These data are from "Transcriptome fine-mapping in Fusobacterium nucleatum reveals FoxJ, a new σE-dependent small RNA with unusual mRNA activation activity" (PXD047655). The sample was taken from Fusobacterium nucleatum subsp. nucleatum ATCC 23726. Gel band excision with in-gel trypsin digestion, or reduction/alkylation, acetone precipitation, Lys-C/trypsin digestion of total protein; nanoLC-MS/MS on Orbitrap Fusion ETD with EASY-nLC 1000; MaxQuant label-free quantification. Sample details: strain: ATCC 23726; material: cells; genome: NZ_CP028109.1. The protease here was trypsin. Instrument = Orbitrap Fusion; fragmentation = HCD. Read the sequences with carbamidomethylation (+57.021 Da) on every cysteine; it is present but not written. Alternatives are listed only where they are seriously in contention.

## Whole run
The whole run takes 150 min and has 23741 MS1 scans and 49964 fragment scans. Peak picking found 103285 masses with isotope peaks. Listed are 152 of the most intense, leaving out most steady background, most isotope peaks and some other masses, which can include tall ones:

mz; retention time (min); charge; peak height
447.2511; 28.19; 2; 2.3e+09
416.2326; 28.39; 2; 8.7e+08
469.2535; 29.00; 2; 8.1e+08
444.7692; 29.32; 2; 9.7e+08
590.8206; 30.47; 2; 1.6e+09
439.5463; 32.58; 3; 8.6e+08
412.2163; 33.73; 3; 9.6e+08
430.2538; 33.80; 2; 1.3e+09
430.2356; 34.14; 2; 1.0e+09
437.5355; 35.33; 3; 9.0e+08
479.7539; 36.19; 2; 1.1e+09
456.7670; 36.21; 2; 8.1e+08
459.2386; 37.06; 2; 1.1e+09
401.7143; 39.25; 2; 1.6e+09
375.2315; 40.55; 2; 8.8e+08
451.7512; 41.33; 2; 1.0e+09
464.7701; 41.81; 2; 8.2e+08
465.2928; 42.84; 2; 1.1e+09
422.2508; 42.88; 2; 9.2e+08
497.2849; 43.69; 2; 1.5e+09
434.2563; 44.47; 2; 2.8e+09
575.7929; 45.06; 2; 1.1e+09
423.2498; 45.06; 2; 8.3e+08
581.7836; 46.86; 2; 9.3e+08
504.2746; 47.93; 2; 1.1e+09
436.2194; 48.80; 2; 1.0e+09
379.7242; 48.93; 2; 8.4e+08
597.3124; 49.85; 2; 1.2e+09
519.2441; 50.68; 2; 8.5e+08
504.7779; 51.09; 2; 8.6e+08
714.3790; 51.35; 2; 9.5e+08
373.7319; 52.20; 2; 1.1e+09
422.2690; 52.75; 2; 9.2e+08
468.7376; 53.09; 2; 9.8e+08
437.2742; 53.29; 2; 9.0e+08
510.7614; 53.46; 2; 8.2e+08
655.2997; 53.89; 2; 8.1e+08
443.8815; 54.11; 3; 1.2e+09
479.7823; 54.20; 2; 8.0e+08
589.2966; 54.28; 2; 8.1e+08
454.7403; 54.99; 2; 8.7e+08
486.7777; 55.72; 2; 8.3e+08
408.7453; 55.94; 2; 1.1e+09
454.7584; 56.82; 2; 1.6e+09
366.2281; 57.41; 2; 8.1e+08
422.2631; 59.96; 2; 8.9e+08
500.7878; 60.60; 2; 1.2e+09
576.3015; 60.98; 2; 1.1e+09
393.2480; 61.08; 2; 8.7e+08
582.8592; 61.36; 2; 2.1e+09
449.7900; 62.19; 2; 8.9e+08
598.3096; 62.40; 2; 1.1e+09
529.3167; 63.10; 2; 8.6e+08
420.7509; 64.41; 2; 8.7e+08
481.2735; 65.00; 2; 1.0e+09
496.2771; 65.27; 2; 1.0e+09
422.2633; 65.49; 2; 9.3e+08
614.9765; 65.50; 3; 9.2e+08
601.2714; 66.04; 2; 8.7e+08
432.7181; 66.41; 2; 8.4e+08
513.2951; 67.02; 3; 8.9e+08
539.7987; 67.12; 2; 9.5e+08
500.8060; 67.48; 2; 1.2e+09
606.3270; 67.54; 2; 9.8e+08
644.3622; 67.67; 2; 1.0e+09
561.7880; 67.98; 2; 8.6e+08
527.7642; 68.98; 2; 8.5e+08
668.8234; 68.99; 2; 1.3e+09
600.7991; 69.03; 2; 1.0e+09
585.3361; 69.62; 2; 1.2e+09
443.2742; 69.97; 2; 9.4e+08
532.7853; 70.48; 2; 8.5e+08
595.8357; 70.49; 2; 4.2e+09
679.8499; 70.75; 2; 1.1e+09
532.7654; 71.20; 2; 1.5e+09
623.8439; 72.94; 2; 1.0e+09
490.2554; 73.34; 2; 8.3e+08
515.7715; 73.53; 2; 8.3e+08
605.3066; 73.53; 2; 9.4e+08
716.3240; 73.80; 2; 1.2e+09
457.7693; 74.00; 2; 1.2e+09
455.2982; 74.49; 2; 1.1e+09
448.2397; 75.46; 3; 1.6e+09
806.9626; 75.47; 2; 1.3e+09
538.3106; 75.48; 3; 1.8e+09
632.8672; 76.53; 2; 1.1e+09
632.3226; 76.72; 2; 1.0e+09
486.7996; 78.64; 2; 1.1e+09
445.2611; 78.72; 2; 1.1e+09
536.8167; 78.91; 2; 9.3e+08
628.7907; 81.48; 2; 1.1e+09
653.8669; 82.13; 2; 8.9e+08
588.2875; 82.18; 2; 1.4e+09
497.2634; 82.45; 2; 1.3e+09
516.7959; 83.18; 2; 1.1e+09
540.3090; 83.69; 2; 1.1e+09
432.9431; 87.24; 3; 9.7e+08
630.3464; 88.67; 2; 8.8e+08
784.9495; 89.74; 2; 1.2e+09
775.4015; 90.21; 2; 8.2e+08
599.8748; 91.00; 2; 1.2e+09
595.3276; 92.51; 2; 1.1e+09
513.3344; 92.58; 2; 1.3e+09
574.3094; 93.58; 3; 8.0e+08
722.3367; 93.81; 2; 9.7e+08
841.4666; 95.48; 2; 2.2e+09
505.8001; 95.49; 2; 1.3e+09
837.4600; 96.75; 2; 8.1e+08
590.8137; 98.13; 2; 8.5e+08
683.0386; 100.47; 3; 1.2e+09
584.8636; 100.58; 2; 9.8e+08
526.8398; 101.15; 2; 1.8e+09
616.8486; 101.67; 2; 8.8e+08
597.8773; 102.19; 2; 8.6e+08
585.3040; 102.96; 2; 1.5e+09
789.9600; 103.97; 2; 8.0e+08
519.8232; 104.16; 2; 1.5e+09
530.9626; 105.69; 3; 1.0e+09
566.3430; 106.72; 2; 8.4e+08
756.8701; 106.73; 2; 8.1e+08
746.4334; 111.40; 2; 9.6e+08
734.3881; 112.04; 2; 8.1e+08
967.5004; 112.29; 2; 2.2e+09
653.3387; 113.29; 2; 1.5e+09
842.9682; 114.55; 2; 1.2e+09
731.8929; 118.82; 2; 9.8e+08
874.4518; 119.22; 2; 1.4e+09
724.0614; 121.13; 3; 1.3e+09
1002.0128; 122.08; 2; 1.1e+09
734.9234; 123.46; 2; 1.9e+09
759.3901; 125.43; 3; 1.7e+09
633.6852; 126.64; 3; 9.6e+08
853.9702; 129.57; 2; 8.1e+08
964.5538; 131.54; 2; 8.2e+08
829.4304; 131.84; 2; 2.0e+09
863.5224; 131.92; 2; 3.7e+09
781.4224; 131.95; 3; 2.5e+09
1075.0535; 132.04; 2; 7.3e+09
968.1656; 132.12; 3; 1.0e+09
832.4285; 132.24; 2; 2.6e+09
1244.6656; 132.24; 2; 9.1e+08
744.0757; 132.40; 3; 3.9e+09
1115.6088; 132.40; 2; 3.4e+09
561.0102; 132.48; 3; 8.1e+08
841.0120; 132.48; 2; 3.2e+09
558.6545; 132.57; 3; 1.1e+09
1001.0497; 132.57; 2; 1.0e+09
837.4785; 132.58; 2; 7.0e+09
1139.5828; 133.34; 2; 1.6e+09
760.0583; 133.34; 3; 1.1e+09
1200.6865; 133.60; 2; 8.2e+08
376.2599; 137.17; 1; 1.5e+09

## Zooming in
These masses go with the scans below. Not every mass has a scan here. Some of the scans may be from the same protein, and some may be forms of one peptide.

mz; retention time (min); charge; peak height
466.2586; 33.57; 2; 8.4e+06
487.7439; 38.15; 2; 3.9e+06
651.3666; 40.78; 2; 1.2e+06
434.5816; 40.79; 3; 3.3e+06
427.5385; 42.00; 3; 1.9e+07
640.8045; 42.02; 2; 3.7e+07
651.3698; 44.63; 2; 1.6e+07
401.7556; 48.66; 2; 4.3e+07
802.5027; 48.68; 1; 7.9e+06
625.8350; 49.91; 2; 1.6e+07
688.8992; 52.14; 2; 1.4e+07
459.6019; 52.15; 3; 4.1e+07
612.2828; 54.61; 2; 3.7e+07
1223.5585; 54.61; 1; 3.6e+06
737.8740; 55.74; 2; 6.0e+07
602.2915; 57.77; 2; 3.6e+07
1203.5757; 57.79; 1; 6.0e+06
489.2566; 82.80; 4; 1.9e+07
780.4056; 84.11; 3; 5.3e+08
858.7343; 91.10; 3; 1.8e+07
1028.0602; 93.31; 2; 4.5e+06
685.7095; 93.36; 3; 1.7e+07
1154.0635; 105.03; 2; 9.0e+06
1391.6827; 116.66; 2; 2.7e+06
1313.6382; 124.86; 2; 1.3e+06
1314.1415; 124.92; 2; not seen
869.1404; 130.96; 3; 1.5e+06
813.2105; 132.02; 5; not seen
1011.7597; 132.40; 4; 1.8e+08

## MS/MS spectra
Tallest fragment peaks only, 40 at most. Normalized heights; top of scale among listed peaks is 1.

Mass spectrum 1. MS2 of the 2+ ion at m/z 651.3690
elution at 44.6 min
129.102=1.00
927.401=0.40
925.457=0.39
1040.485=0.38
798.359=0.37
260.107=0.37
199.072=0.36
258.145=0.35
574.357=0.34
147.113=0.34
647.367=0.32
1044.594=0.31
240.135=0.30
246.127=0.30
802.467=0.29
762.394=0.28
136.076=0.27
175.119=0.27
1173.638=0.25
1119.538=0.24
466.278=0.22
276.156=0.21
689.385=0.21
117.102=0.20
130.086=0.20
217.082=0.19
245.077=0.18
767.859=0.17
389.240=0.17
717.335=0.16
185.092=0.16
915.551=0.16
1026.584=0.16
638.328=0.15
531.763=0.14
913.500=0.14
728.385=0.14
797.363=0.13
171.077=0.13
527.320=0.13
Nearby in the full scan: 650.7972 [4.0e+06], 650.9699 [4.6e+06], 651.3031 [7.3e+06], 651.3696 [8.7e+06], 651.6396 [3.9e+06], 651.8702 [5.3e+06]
Likeliest peptide: KEEILDGKIEK 99%
Interpreted peaks: 129.102 (y1-H2O) | 258.145 (b2) | 574.357 (y5) | 147.113 (y1) | 1044.594 (y9) | 240.135 (b2-H2O) | 802.467 (y7) | 1173.638 (y10) | 276.156 (y2) | 689.385 (y6) | 130.086 (y1-NH3) | 389.240 (y3) | 915.551 (y8) | 1026.584 (b9) | 913.500 (b8) | 728.385 (b6)
Probably co-isolated: ESVTTANEGHYDMVNRK, 3+, precursor 650.97. Ions: 217.082 (b2) | 647.367 (y5) | 762.394 (y6) | 925.457 (y7) | 1119.538 (y9)

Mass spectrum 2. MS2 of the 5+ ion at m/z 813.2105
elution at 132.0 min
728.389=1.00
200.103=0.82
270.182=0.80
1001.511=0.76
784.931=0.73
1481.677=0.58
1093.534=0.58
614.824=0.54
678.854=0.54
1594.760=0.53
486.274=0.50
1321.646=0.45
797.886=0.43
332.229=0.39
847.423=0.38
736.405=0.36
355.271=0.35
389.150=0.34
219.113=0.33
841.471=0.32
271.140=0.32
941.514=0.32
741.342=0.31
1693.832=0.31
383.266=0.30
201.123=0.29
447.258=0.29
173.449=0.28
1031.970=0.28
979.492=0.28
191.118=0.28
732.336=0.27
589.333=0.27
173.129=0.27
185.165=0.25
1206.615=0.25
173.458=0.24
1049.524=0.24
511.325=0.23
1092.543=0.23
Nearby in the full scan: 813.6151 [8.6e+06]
Likeliest peptide: QDVINAVM[+15.9949]AHHNEVEFETVEAILVQAADAVSASRPGAR selected as M+1 50%; alternatively another sequence or form 50%
Interpreted peaks: 728.389 (y15++) | 784.931 (y16++) | 614.824 (y13++) | 678.854 (y14++) | 486.274 (y10++) | 841.471 (y17++) | 271.140 (internal-QAA) | 941.514 (y19++) | 1031.970 (b18-H2O++)

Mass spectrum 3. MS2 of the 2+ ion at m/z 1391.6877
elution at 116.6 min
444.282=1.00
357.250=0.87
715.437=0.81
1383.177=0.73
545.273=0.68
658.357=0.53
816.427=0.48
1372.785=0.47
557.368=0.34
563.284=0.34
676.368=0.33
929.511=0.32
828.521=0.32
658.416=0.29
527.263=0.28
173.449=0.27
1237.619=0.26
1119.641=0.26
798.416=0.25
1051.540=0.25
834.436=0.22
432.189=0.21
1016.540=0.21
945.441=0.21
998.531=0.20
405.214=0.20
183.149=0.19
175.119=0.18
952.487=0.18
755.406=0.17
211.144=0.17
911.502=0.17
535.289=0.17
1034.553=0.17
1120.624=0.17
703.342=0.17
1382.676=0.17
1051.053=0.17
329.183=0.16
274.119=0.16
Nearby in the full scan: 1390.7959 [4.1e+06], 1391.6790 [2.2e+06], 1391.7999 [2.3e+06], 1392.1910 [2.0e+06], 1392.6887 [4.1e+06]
Likeliest peptide: RLENLEEIANSFEGVESSYAIQAGR 60%; alternatively another sequence or form 40%
Interpreted peaks: 1383.177 (precursor-NH3++) | 1237.619 (y12) | 1051.540 (b9-NH3) | 175.119 (y1) | 952.487 (y9) | 755.406 (b6) | 1382.676 (precursor-H2O++)

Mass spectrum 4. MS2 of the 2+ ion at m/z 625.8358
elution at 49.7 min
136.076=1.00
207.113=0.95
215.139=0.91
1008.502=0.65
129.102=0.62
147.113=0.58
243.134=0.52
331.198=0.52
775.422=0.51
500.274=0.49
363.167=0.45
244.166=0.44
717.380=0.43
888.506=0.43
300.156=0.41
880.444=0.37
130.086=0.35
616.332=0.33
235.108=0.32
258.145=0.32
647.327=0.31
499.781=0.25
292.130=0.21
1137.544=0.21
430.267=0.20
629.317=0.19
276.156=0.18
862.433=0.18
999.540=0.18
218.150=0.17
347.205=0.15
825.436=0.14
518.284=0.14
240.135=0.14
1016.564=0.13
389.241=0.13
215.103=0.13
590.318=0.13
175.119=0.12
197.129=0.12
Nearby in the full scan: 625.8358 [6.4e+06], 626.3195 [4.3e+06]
Likeliest peptide: AYQIKEEIEK 99%
Interpreted peaks: 136.076 (immonium Y) | 207.113 (a2) | 215.139 (internal-EI-CO) | 129.102 (y1-H2O) | 147.113 (y1) | 243.134 (internal-EI) | 775.422 (y6) | 500.274 (y4-H2O) | 363.167 (b3) | 888.506 (y7) | 130.086 (y1-NH3) | 235.108 (b2) | 258.145 (y2-H2O) | 647.327 (y5) | 499.781 (y8-H2O++) | 292.130 (internal-YQ) | 629.317 (y5-H2O) | 276.156 (y2) | 862.433 (b7) | 999.540 (y8-NH3) | 518.284 (y4) | 1016.564 (y8) | 389.241 (y3) | 590.318 (y9++)

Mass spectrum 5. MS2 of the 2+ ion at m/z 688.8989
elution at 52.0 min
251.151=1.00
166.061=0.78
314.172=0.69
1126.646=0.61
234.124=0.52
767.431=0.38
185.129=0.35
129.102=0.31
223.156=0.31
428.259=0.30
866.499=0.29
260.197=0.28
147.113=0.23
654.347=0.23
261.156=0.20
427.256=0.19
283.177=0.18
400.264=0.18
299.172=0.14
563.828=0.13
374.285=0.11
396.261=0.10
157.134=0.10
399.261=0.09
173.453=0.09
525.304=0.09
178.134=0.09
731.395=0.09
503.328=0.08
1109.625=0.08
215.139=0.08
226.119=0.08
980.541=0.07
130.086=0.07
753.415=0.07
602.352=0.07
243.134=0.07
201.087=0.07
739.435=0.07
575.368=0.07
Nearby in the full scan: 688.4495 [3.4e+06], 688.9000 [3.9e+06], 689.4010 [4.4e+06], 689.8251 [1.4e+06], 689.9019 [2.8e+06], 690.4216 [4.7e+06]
Likeliest peptide: IHPGKIEEIVNK 90%
Interpreted peaks: 251.151 (b2) | 1126.646 (y10) | 129.102 (y1-H2O) | 223.156 (a2) | 147.113 (y1) | 654.347 (internal-PGKIEE) | 261.156 (y2) | 283.177 (internal-PGK) | 563.828 (y10++) | 396.261 (internal-PGKI) | 525.304 (internal-PGKIE) | 731.395 (y6) | 1109.625 (y10-NH3) | 130.086 (y1-NH3) | 602.352 (y5)

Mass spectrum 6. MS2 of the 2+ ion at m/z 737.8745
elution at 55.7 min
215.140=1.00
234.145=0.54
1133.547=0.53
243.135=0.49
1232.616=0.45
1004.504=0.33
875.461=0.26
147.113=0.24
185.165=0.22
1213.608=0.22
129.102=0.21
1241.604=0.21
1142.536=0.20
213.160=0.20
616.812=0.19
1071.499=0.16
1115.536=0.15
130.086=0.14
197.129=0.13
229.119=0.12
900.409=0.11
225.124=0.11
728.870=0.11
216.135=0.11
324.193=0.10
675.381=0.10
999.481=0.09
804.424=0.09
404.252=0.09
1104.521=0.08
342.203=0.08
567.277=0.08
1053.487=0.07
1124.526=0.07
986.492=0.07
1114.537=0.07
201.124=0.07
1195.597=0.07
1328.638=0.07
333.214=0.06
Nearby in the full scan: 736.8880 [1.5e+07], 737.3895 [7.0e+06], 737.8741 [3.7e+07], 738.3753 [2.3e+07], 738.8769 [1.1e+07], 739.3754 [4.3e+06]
Likeliest peptide: EIVEEAERDAVSK 99%
Interpreted peaks: 215.140 (a2) | 234.145 (y2) | 1133.547 (y10) | 243.135 (b2) | 1232.616 (y11) | 1004.504 (y9) | 875.461 (y8) | 147.113 (y1) | 185.165 (internal-IV-CO) | 1213.608 (a11) | 129.102 (y1-H2O) | 1241.604 (b11) | 1142.536 (b10) | 213.160 (internal-IV) | 616.812 (y11++) | 1071.499 (b9) | 1115.536 (y10-H2O) | 130.086 (y1-NH3) | 229.119 (internal-VE) | 225.124 (b2-H2O) | 728.870 (precursor-H2O++) | 216.135 (y2-H2O) | 324.193 (b3-H2O) | 675.381 (y6) | 804.424 (y7) | 404.252 (y4) | 342.203 (b3) | 567.277 (y10++) | 1053.487 (b9-H2O) | 1124.526 (b10-H2O) | 986.492 (y9-H2O) | 1114.537 (a10) | 201.124 (internal-VE-CO) | 1328.638 (b12) | 333.214 (y3)

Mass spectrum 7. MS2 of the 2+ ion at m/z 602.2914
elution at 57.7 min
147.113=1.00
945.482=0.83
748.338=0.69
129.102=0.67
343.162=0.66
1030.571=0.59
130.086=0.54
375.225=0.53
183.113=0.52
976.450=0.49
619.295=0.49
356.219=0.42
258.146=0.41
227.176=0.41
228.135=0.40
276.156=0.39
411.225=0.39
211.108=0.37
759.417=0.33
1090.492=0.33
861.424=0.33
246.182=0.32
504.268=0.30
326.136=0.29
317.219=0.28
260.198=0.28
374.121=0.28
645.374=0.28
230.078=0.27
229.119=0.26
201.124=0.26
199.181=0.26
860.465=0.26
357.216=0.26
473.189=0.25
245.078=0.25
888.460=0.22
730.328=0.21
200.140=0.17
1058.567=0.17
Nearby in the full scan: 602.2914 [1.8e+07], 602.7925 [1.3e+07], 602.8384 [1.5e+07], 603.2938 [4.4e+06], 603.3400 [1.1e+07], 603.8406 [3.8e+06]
Likeliest peptide: LNDLEDEVEK 99%
Interpreted peaks: 147.113 (y1) | 748.338 (y6) | 129.102 (y1-H2O) | 343.162 (b3) | 130.086 (y1-NH3) | 375.225 (y3) | 976.450 (y8) | 619.295 (y5) | 258.146 (y2-H2O) | 228.135 (b2) | 276.156 (y2) | 211.108 (b2-NH3) | 1090.492 (y9) | 861.424 (y7) | 504.268 (y4) | 326.136 (b3-NH3) | 374.121 (internal-EDE) | 230.078 (internal-ND) | 229.119 (internal-DL) | 201.124 (internal-DL-CO) | 357.216 (y3-H2O) | 473.189 (internal-DLED) | 245.078 (internal-ED) | 730.328 (y6-H2O) | 200.140 (a2)
Probably co-isolated: FRELVNEGLK, 2+, precursor 602.84. Ions: 260.198 (y2) | 317.219 (y3) | 645.374 (b5) | 759.417 (b6) | 888.460 (b7) | 945.482 (b8) | 1058.567 (b9)

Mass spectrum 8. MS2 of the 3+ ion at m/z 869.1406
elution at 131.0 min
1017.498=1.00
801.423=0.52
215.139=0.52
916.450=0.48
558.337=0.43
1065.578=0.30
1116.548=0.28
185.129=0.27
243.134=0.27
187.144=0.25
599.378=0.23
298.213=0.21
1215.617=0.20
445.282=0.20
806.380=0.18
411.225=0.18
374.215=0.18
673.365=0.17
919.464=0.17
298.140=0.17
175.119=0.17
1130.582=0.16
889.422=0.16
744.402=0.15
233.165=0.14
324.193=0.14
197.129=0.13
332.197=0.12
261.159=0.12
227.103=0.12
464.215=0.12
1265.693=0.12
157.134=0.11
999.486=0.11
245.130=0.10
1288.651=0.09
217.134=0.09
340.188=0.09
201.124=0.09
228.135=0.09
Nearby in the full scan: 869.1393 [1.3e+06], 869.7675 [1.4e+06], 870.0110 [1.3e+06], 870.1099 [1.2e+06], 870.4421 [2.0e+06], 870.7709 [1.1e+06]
Likeliest peptide: EIVAAGEEALIELSIPTMHPEIIK selected as M+2 60%; alternatively another sequence or form 40%
Interpreted peaks: 215.139 (a2) | 1065.578 (y9) | 243.134 (b2) | 187.144 (y3++) | 599.378 (y5) | 298.213 (internal-ALI) | 324.193 (b3-H2O) | 1265.693 (y11) | 340.188 (internal-PEI)

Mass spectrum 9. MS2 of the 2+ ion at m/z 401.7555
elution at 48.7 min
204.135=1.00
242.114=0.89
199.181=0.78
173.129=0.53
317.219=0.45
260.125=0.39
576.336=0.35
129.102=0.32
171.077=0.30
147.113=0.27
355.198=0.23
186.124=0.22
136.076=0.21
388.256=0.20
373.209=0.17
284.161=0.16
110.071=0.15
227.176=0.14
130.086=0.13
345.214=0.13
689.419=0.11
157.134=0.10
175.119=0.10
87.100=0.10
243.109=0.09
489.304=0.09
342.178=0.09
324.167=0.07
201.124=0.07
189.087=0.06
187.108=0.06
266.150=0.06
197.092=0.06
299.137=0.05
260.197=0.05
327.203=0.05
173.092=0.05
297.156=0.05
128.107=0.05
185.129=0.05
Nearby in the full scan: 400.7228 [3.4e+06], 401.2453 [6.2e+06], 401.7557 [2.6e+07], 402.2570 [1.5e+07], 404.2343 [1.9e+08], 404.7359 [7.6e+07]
Likeliest peptide: ILSTAIGK 99%
Interpreted peaks: 204.135 (y2) | 242.114 (internal-STA-H2O) | 199.181 (a2) | 173.129 (internal-LS-CO) | 317.219 (y3) | 260.125 (internal-STA) | 576.336 (y6) | 129.102 (y1-H2O) | 171.077 (internal-ST-H2O) | 147.113 (y1) | 186.124 (y2-H2O) | 388.256 (y4) | 373.209 (internal-LSTA) | 227.176 (b2) | 130.086 (y1-NH3) | 345.214 (y7++) | 689.419 (y7) | 157.134 (internal-AI-CO) | 489.304 (y5) | 201.124 (internal-LS) | 189.087 (internal-ST) | 187.108 (y2-NH3) | 173.092 (internal-TA) | 185.129 (internal-AI)

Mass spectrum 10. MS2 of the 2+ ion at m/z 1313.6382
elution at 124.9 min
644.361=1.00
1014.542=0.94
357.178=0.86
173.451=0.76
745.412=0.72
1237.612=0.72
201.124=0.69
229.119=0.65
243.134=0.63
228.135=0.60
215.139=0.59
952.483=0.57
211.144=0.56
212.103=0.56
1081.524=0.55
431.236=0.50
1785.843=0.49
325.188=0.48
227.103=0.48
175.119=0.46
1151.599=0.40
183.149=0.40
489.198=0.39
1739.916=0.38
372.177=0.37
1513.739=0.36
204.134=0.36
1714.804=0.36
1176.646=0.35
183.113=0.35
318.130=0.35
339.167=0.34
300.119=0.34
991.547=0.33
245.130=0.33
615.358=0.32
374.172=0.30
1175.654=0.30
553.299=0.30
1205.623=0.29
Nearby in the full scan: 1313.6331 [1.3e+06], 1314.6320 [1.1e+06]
Likeliest peptide: LENLEEIANSFEGVESSYAIQAGR 90%
Interpreted peaks: 357.178 (b3) | 1237.612 (y12) | 243.134 (b2) | 215.139 (a2) | 952.483 (y9) | 1081.524 (y10) | 431.236 (y4) | 1785.843 (y17) | 175.119 (y1) | 372.177 (internal-LEE) | 1513.739 (y14) | 1714.804 (y16) | 339.167 (b3-H2O) | 615.358 (y6)

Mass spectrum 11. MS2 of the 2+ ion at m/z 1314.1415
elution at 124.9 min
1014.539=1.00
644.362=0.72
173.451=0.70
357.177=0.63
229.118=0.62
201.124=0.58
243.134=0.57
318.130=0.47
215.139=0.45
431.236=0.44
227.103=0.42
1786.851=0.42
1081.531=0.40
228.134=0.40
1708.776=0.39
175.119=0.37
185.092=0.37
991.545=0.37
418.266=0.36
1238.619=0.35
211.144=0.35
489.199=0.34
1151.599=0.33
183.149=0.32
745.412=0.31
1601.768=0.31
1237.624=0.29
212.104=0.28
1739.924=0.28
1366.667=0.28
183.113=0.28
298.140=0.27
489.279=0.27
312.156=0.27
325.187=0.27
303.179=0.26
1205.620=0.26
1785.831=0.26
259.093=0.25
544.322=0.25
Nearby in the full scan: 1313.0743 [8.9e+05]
Likeliest peptide: LENLEEIANSFEGVESSYAIQAGR selected as M+1 90%
Interpreted peaks: 357.177 (b3) | 243.134 (b2) | 215.139 (a2) | 431.236 (y4) | 1081.531 (y10) | 175.119 (y1) | 1238.619 (y12 M+1) | 1237.624 (y12) | 1366.667 (y13) | 303.179 (y3) | 1785.831 (y17) | 544.322 (y5)

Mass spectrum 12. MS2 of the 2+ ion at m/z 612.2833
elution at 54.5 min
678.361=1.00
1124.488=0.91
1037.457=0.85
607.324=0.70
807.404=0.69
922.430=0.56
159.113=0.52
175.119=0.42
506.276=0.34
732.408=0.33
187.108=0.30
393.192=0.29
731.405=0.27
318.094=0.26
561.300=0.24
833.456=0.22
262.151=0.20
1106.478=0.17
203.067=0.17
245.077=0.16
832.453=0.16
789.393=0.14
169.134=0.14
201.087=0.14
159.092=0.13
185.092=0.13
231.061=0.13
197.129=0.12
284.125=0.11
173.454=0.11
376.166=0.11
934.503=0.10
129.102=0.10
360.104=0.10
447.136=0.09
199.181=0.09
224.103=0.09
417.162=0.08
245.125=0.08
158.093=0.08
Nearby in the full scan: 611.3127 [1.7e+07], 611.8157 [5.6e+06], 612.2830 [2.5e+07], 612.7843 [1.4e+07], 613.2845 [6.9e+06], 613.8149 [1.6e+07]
Likeliest peptide: VSDDEATLMSR 99%
Interpreted peaks: 678.361 (y6) | 1124.488 (y10) | 1037.457 (y9) | 607.324 (y5) | 807.404 (y7) | 922.430 (y8) | 159.113 (a2) | 175.119 (y1) | 506.276 (y4) | 187.108 (b2) | 393.192 (y3) | 318.094 (internal-SDD) | 262.151 (y2) | 1106.478 (y10-H2O) | 203.067 (internal-SD) | 245.077 (internal-DE) | 789.393 (y7-H2O) | 201.087 (internal-EA) | 231.061 (internal-DD) | 284.125 (b3-H2O) | 376.166 (y3-NH3) | 360.104 (internal-DDE) | 447.136 (internal-SDDE) | 417.162 (b4) | 245.125 (y2-NH3) | 158.093 (y1-NH3)

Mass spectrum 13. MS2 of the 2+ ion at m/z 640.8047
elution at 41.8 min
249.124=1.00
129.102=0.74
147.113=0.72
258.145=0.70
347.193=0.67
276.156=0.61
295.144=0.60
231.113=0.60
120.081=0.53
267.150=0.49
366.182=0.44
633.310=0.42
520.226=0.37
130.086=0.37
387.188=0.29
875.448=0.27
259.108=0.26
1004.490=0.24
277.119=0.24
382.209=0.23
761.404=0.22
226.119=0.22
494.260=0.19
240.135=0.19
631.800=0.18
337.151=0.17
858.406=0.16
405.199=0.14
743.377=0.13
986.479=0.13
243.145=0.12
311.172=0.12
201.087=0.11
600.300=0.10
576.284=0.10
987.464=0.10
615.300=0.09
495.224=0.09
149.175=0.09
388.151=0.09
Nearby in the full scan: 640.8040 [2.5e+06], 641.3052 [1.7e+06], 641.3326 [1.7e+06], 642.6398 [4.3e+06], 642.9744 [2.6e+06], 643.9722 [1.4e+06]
Likeliest peptide: EFENKLDEEK 99%
Interpreted peaks: 249.124 (a2) | 129.102 (y1-H2O) | 147.113 (y1) | 258.145 (y2-H2O) | 276.156 (y2) | 120.081 (immonium F) | 633.310 (y5) | 520.226 (y4) | 130.086 (y1-NH3) | 387.188 (y3-H2O) | 875.448 (y7) | 259.108 (b2-H2O) | 1004.490 (y8) | 277.119 (b2) | 761.404 (y6) | 631.800 (precursor-H2O++) | 858.406 (b7-H2O) | 405.199 (y3) | 743.377 (b6-H2O) | 986.479 (y8-H2O) | 243.145 (internal-NK) | 576.284 (y9++) | 987.464 (y8-NH3) | 615.300 (y5-H2O) | 388.151 (b3-H2O)

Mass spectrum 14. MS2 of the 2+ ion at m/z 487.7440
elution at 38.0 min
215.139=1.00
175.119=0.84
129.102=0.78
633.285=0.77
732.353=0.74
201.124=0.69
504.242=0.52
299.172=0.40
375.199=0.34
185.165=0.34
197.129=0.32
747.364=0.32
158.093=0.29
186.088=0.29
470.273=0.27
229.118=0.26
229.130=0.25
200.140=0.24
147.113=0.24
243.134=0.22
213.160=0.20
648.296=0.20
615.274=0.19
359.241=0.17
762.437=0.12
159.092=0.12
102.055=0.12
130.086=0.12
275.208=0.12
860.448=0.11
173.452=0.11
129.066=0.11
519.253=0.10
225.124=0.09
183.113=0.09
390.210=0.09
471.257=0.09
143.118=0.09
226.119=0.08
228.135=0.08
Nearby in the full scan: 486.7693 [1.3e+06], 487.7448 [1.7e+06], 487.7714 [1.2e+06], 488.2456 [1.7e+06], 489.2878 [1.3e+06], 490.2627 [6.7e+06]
Compared with scan 6, the neutral mass is about 500.26 Da lighter. Recurring here: that scan's b2. Shifted by that mass: scan 6's y6 to 175.119 (y1 here), y8 to 375.199 (y3 here), y9 to 504.242 (y4 here), y10 to 633.285 (y5 here), y11 to 732.353 (y6 here).
Likeliest peptide: EIVEEAER 99%
Interpreted peaks: 215.139 (a2) | 175.119 (y1) | 633.285 (y5) | 732.353 (y6) | 201.124 (internal-VE-CO) | 504.242 (y4) | 375.199 (y3) | 185.165 (internal-IV-CO) | 158.093 (y1-NH3) | 229.118 (internal-VE) | 243.134 (b2) | 213.160 (internal-IV) | 615.274 (y5-H2O) | 102.055 (a1) | 225.124 (b2-H2O)

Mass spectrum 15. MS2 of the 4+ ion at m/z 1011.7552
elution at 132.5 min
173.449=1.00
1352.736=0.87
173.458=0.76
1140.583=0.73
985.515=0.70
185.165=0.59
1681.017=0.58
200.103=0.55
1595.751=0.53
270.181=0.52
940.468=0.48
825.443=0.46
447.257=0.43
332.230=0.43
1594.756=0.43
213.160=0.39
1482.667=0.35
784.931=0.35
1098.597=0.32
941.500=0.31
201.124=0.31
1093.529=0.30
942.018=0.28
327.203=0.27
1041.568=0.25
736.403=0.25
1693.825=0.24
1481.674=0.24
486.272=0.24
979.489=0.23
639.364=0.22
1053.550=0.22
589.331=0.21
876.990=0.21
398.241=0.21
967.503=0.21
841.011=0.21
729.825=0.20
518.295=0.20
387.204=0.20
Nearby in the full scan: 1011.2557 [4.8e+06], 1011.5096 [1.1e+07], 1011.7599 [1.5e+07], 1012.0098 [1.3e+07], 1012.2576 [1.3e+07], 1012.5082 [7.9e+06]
Likeliest peptide: [-17.0265]-QDVINAVM[+15.9949]AHHNEVEFETVEAILVQAADAVSASRPGAR 60%; alternatively another sequence or form 40%
Interpreted peaks: 1140.583 (y12-NH3) | 784.931 (y16++) | 941.500 (y19++) | 1041.568 (y21++) | 486.272 (y10++) | 876.990 (y18++) | 729.825 (b13++)

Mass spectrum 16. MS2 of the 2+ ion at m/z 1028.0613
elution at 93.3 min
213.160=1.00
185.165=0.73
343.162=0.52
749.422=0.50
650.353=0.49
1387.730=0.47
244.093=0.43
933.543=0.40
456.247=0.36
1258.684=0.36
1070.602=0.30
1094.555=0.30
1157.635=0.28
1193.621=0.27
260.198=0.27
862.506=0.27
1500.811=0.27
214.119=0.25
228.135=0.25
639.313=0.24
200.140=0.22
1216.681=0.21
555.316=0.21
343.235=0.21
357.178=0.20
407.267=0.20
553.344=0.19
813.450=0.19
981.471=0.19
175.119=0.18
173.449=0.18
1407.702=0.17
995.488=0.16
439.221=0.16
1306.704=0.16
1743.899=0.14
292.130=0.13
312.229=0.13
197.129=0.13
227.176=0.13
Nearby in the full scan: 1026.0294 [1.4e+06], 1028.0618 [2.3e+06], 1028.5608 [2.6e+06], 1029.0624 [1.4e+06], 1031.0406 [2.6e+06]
Likeliest peptide: VLVNEIETSHAIVGGEFIK 99%
Interpreted peaks: 213.160 (b2) | 185.165 (a2) | 343.162 (internal-VNE) | 749.422 (y7) | 650.353 (y6) | 1387.730 (y13) | 244.093 (internal-NE) | 933.543 (y9) | 456.247 (internal-LVNE) | 1258.684 (y12) | 1070.602 (y10) | 1157.635 (y11) | 1193.621 (b11) | 260.198 (y2) | 862.506 (y8) | 1500.811 (y14) | 214.119 (internal-VN) | 555.316 (b5) | 357.178 (internal-NEI) | 407.267 (y3) | 1306.704 (b12) | 1743.899 (y16) | 312.229 (b3)

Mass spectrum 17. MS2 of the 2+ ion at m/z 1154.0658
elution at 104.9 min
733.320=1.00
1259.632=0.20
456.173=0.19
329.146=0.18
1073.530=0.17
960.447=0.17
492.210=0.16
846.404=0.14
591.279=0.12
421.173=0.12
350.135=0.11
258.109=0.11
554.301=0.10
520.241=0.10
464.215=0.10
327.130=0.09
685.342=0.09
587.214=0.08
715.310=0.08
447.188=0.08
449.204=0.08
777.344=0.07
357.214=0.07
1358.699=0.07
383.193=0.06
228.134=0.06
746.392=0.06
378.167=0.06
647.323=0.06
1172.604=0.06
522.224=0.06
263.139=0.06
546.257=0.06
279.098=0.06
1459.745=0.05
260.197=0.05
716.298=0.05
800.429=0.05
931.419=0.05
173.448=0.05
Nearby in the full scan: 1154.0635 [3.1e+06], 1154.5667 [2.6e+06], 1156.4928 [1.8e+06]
Likeliest peptide: AAADYVADATVSVINLPNDEMK 99%
Interpreted peaks: 733.320 (y6) | 1259.632 (y11) | 456.173 (internal-PNDE) | 329.146 (b4) | 1073.530 (y9) | 960.447 (y8) | 492.210 (b5) | 846.404 (y7) | 591.279 (b6) | 421.173 (internal-AADY) | 350.135 (internal-ADY) | 258.109 (internal-AAD) | 464.215 (a5) | 327.130 (internal-PND) | 587.214 (internal-PNDEM) | 715.310 (y6-H2O) | 449.204 (internal-ADYV) | 777.344 (b8) | 1358.699 (y12) | 228.134 (internal-IN) | 378.167 (internal-DYV) | 1172.604 (y10) | 522.224 (y4) | 263.139 (internal-YV) | 279.098 (internal-DY) | 1459.745 (y13) | 716.298 (y6-NH3) | 931.419 (b10-H2O)

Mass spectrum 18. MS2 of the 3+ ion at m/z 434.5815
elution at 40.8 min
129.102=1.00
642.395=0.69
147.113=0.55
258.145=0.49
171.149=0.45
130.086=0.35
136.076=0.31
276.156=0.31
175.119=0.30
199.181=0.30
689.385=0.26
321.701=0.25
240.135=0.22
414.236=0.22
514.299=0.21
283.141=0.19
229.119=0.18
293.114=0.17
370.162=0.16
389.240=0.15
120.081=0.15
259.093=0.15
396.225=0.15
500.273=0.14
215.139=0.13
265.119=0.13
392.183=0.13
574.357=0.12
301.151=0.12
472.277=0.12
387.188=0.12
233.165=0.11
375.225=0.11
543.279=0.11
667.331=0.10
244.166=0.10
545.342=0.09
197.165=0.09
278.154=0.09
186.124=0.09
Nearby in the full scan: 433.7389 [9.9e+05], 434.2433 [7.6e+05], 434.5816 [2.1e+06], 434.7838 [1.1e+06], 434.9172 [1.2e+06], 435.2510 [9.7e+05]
Same neutral mass as scan 1, at another charge, but 4 min earlier. Recurring here: scan 1's b2, y1, y2, y3, y5 and y6.
Likeliest peptide: KEEILDGKIEK 99%
Interpreted peaks: 129.102 (y1-H2O) | 147.113 (y1) | 258.145 (b2) | 130.086 (y1-NH3) | 276.156 (y2) | 689.385 (y6) | 240.135 (b2-H2O) | 414.236 (internal-LDGK) | 370.162 (b3-NH3) | 389.240 (y3) | 500.273 (b4) | 574.357 (y5) | 301.151 (internal-DGK) | 472.277 (a4) | 387.188 (b3)

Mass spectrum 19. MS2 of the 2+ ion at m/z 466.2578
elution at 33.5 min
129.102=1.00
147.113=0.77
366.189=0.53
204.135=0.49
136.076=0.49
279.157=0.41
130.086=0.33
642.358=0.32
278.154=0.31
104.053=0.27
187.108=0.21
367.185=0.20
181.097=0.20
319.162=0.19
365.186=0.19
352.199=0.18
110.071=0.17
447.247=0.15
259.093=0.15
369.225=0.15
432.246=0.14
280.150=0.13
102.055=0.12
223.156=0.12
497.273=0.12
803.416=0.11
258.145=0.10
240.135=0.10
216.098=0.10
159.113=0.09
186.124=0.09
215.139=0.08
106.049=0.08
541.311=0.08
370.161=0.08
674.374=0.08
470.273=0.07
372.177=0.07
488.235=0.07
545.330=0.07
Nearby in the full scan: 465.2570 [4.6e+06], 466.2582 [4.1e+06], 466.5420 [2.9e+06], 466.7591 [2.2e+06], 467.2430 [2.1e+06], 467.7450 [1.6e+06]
Against scan 18, the neutral mass is about 370.22 Da lighter. The peaks in common include that scan's b2 and y1. Shifted by that mass: that scan's y5 to 204.135 (y2 here), y6 to 319.162 (y3 here).
Likeliest peptide: KEEILDGK 99%
Interpreted peaks: 129.102 (y1-H2O) | 147.113 (y1) | 204.135 (y2) | 130.086 (y1-NH3) | 187.108 (y2-NH3) | 319.162 (y3) | 432.246 (y4) | 102.055 (immonium E) | 803.416 (y7) | 258.145 (b2) | 240.135 (b2-H2O) | 186.124 (y2-H2O) | 370.161 (b3-NH3) | 674.374 (y6) | 372.177 (internal-EEI) | 545.330 (y5)

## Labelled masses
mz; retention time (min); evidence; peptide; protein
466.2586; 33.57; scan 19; KEEILDGK; rny
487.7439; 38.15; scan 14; EIVEEAER; rny
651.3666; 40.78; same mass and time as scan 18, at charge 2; KEEILDGKIEK; rny
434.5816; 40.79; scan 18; KEEILDGKIEK; rny
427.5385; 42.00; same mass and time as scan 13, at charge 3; EFENKLDEEK; rny
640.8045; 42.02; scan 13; EFENKLDEEK; rny
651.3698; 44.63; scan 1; KEEILDGKIEK; rny
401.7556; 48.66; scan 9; ILSTAIGK; rny
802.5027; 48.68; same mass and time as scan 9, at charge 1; ILSTAIGK; rny
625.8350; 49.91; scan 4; AYQIKEEIEK; rny
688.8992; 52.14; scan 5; IHPGKIEEIVNK; rny
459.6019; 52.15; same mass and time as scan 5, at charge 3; IHPGKIEEIVNK; rny
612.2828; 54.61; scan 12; VSDDEATLMSR; rny
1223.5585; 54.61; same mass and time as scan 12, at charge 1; VSDDEATLMSR; rny
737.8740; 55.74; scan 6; EIVEEAERDAVSK; rny
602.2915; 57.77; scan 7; LNDLEDEVEK; rny
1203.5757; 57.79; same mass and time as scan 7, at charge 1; LNDLEDEVEK; rny
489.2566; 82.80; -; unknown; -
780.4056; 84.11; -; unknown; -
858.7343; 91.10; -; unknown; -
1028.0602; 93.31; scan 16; VLVNEIETSHAIVGGEFIK; rny
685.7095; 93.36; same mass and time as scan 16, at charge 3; VLVNEIETSHAIVGGEFIK; rny
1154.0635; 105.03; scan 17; AAADYVADATVSVINLPNDEMK; rny
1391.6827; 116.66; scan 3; RLENLEEIANSFEGVESSYAIQAGR (uncertain); rny, if the peptide is right
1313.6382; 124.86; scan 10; LENLEEIANSFEGVESSYAIQAGR; rny
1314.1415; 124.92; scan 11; LENLEEIANSFEGVESSYAIQAGR selected as M+1; rny
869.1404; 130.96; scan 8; EIVAAGEEALIELSIPTMHPEIIK selected as M+2 (uncertain); rny, if the peptide is right
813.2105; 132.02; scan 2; QDVINAVM[+15.9949]AHHNEVEFETVEAILVQAADAVSASRPGAR selected as M+1 (uncertain); rny, if the peptide is right
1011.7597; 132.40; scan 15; [-17.0265]-QDVINAVM[+15.9949]AHHNEVEFETVEAILVQAADAVSASRPGAR (uncertain); rny, if the peptide is right

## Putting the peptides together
- Scans 1, 4, 5, 6, 7, 9, 10, 11, 12, 13, 14, 16, 17, 18 and 19: 13 peptides of Ribonuclease Y (rny, Q8RHT2). These scans cover residues 21-30, 37-49, 61-70, 89-99, 165-174, 181-210, 267-278, 361-379, 433-456 and 467-477 of its 508 residues. Scans 2, 3, 8 and 15 may belong here too.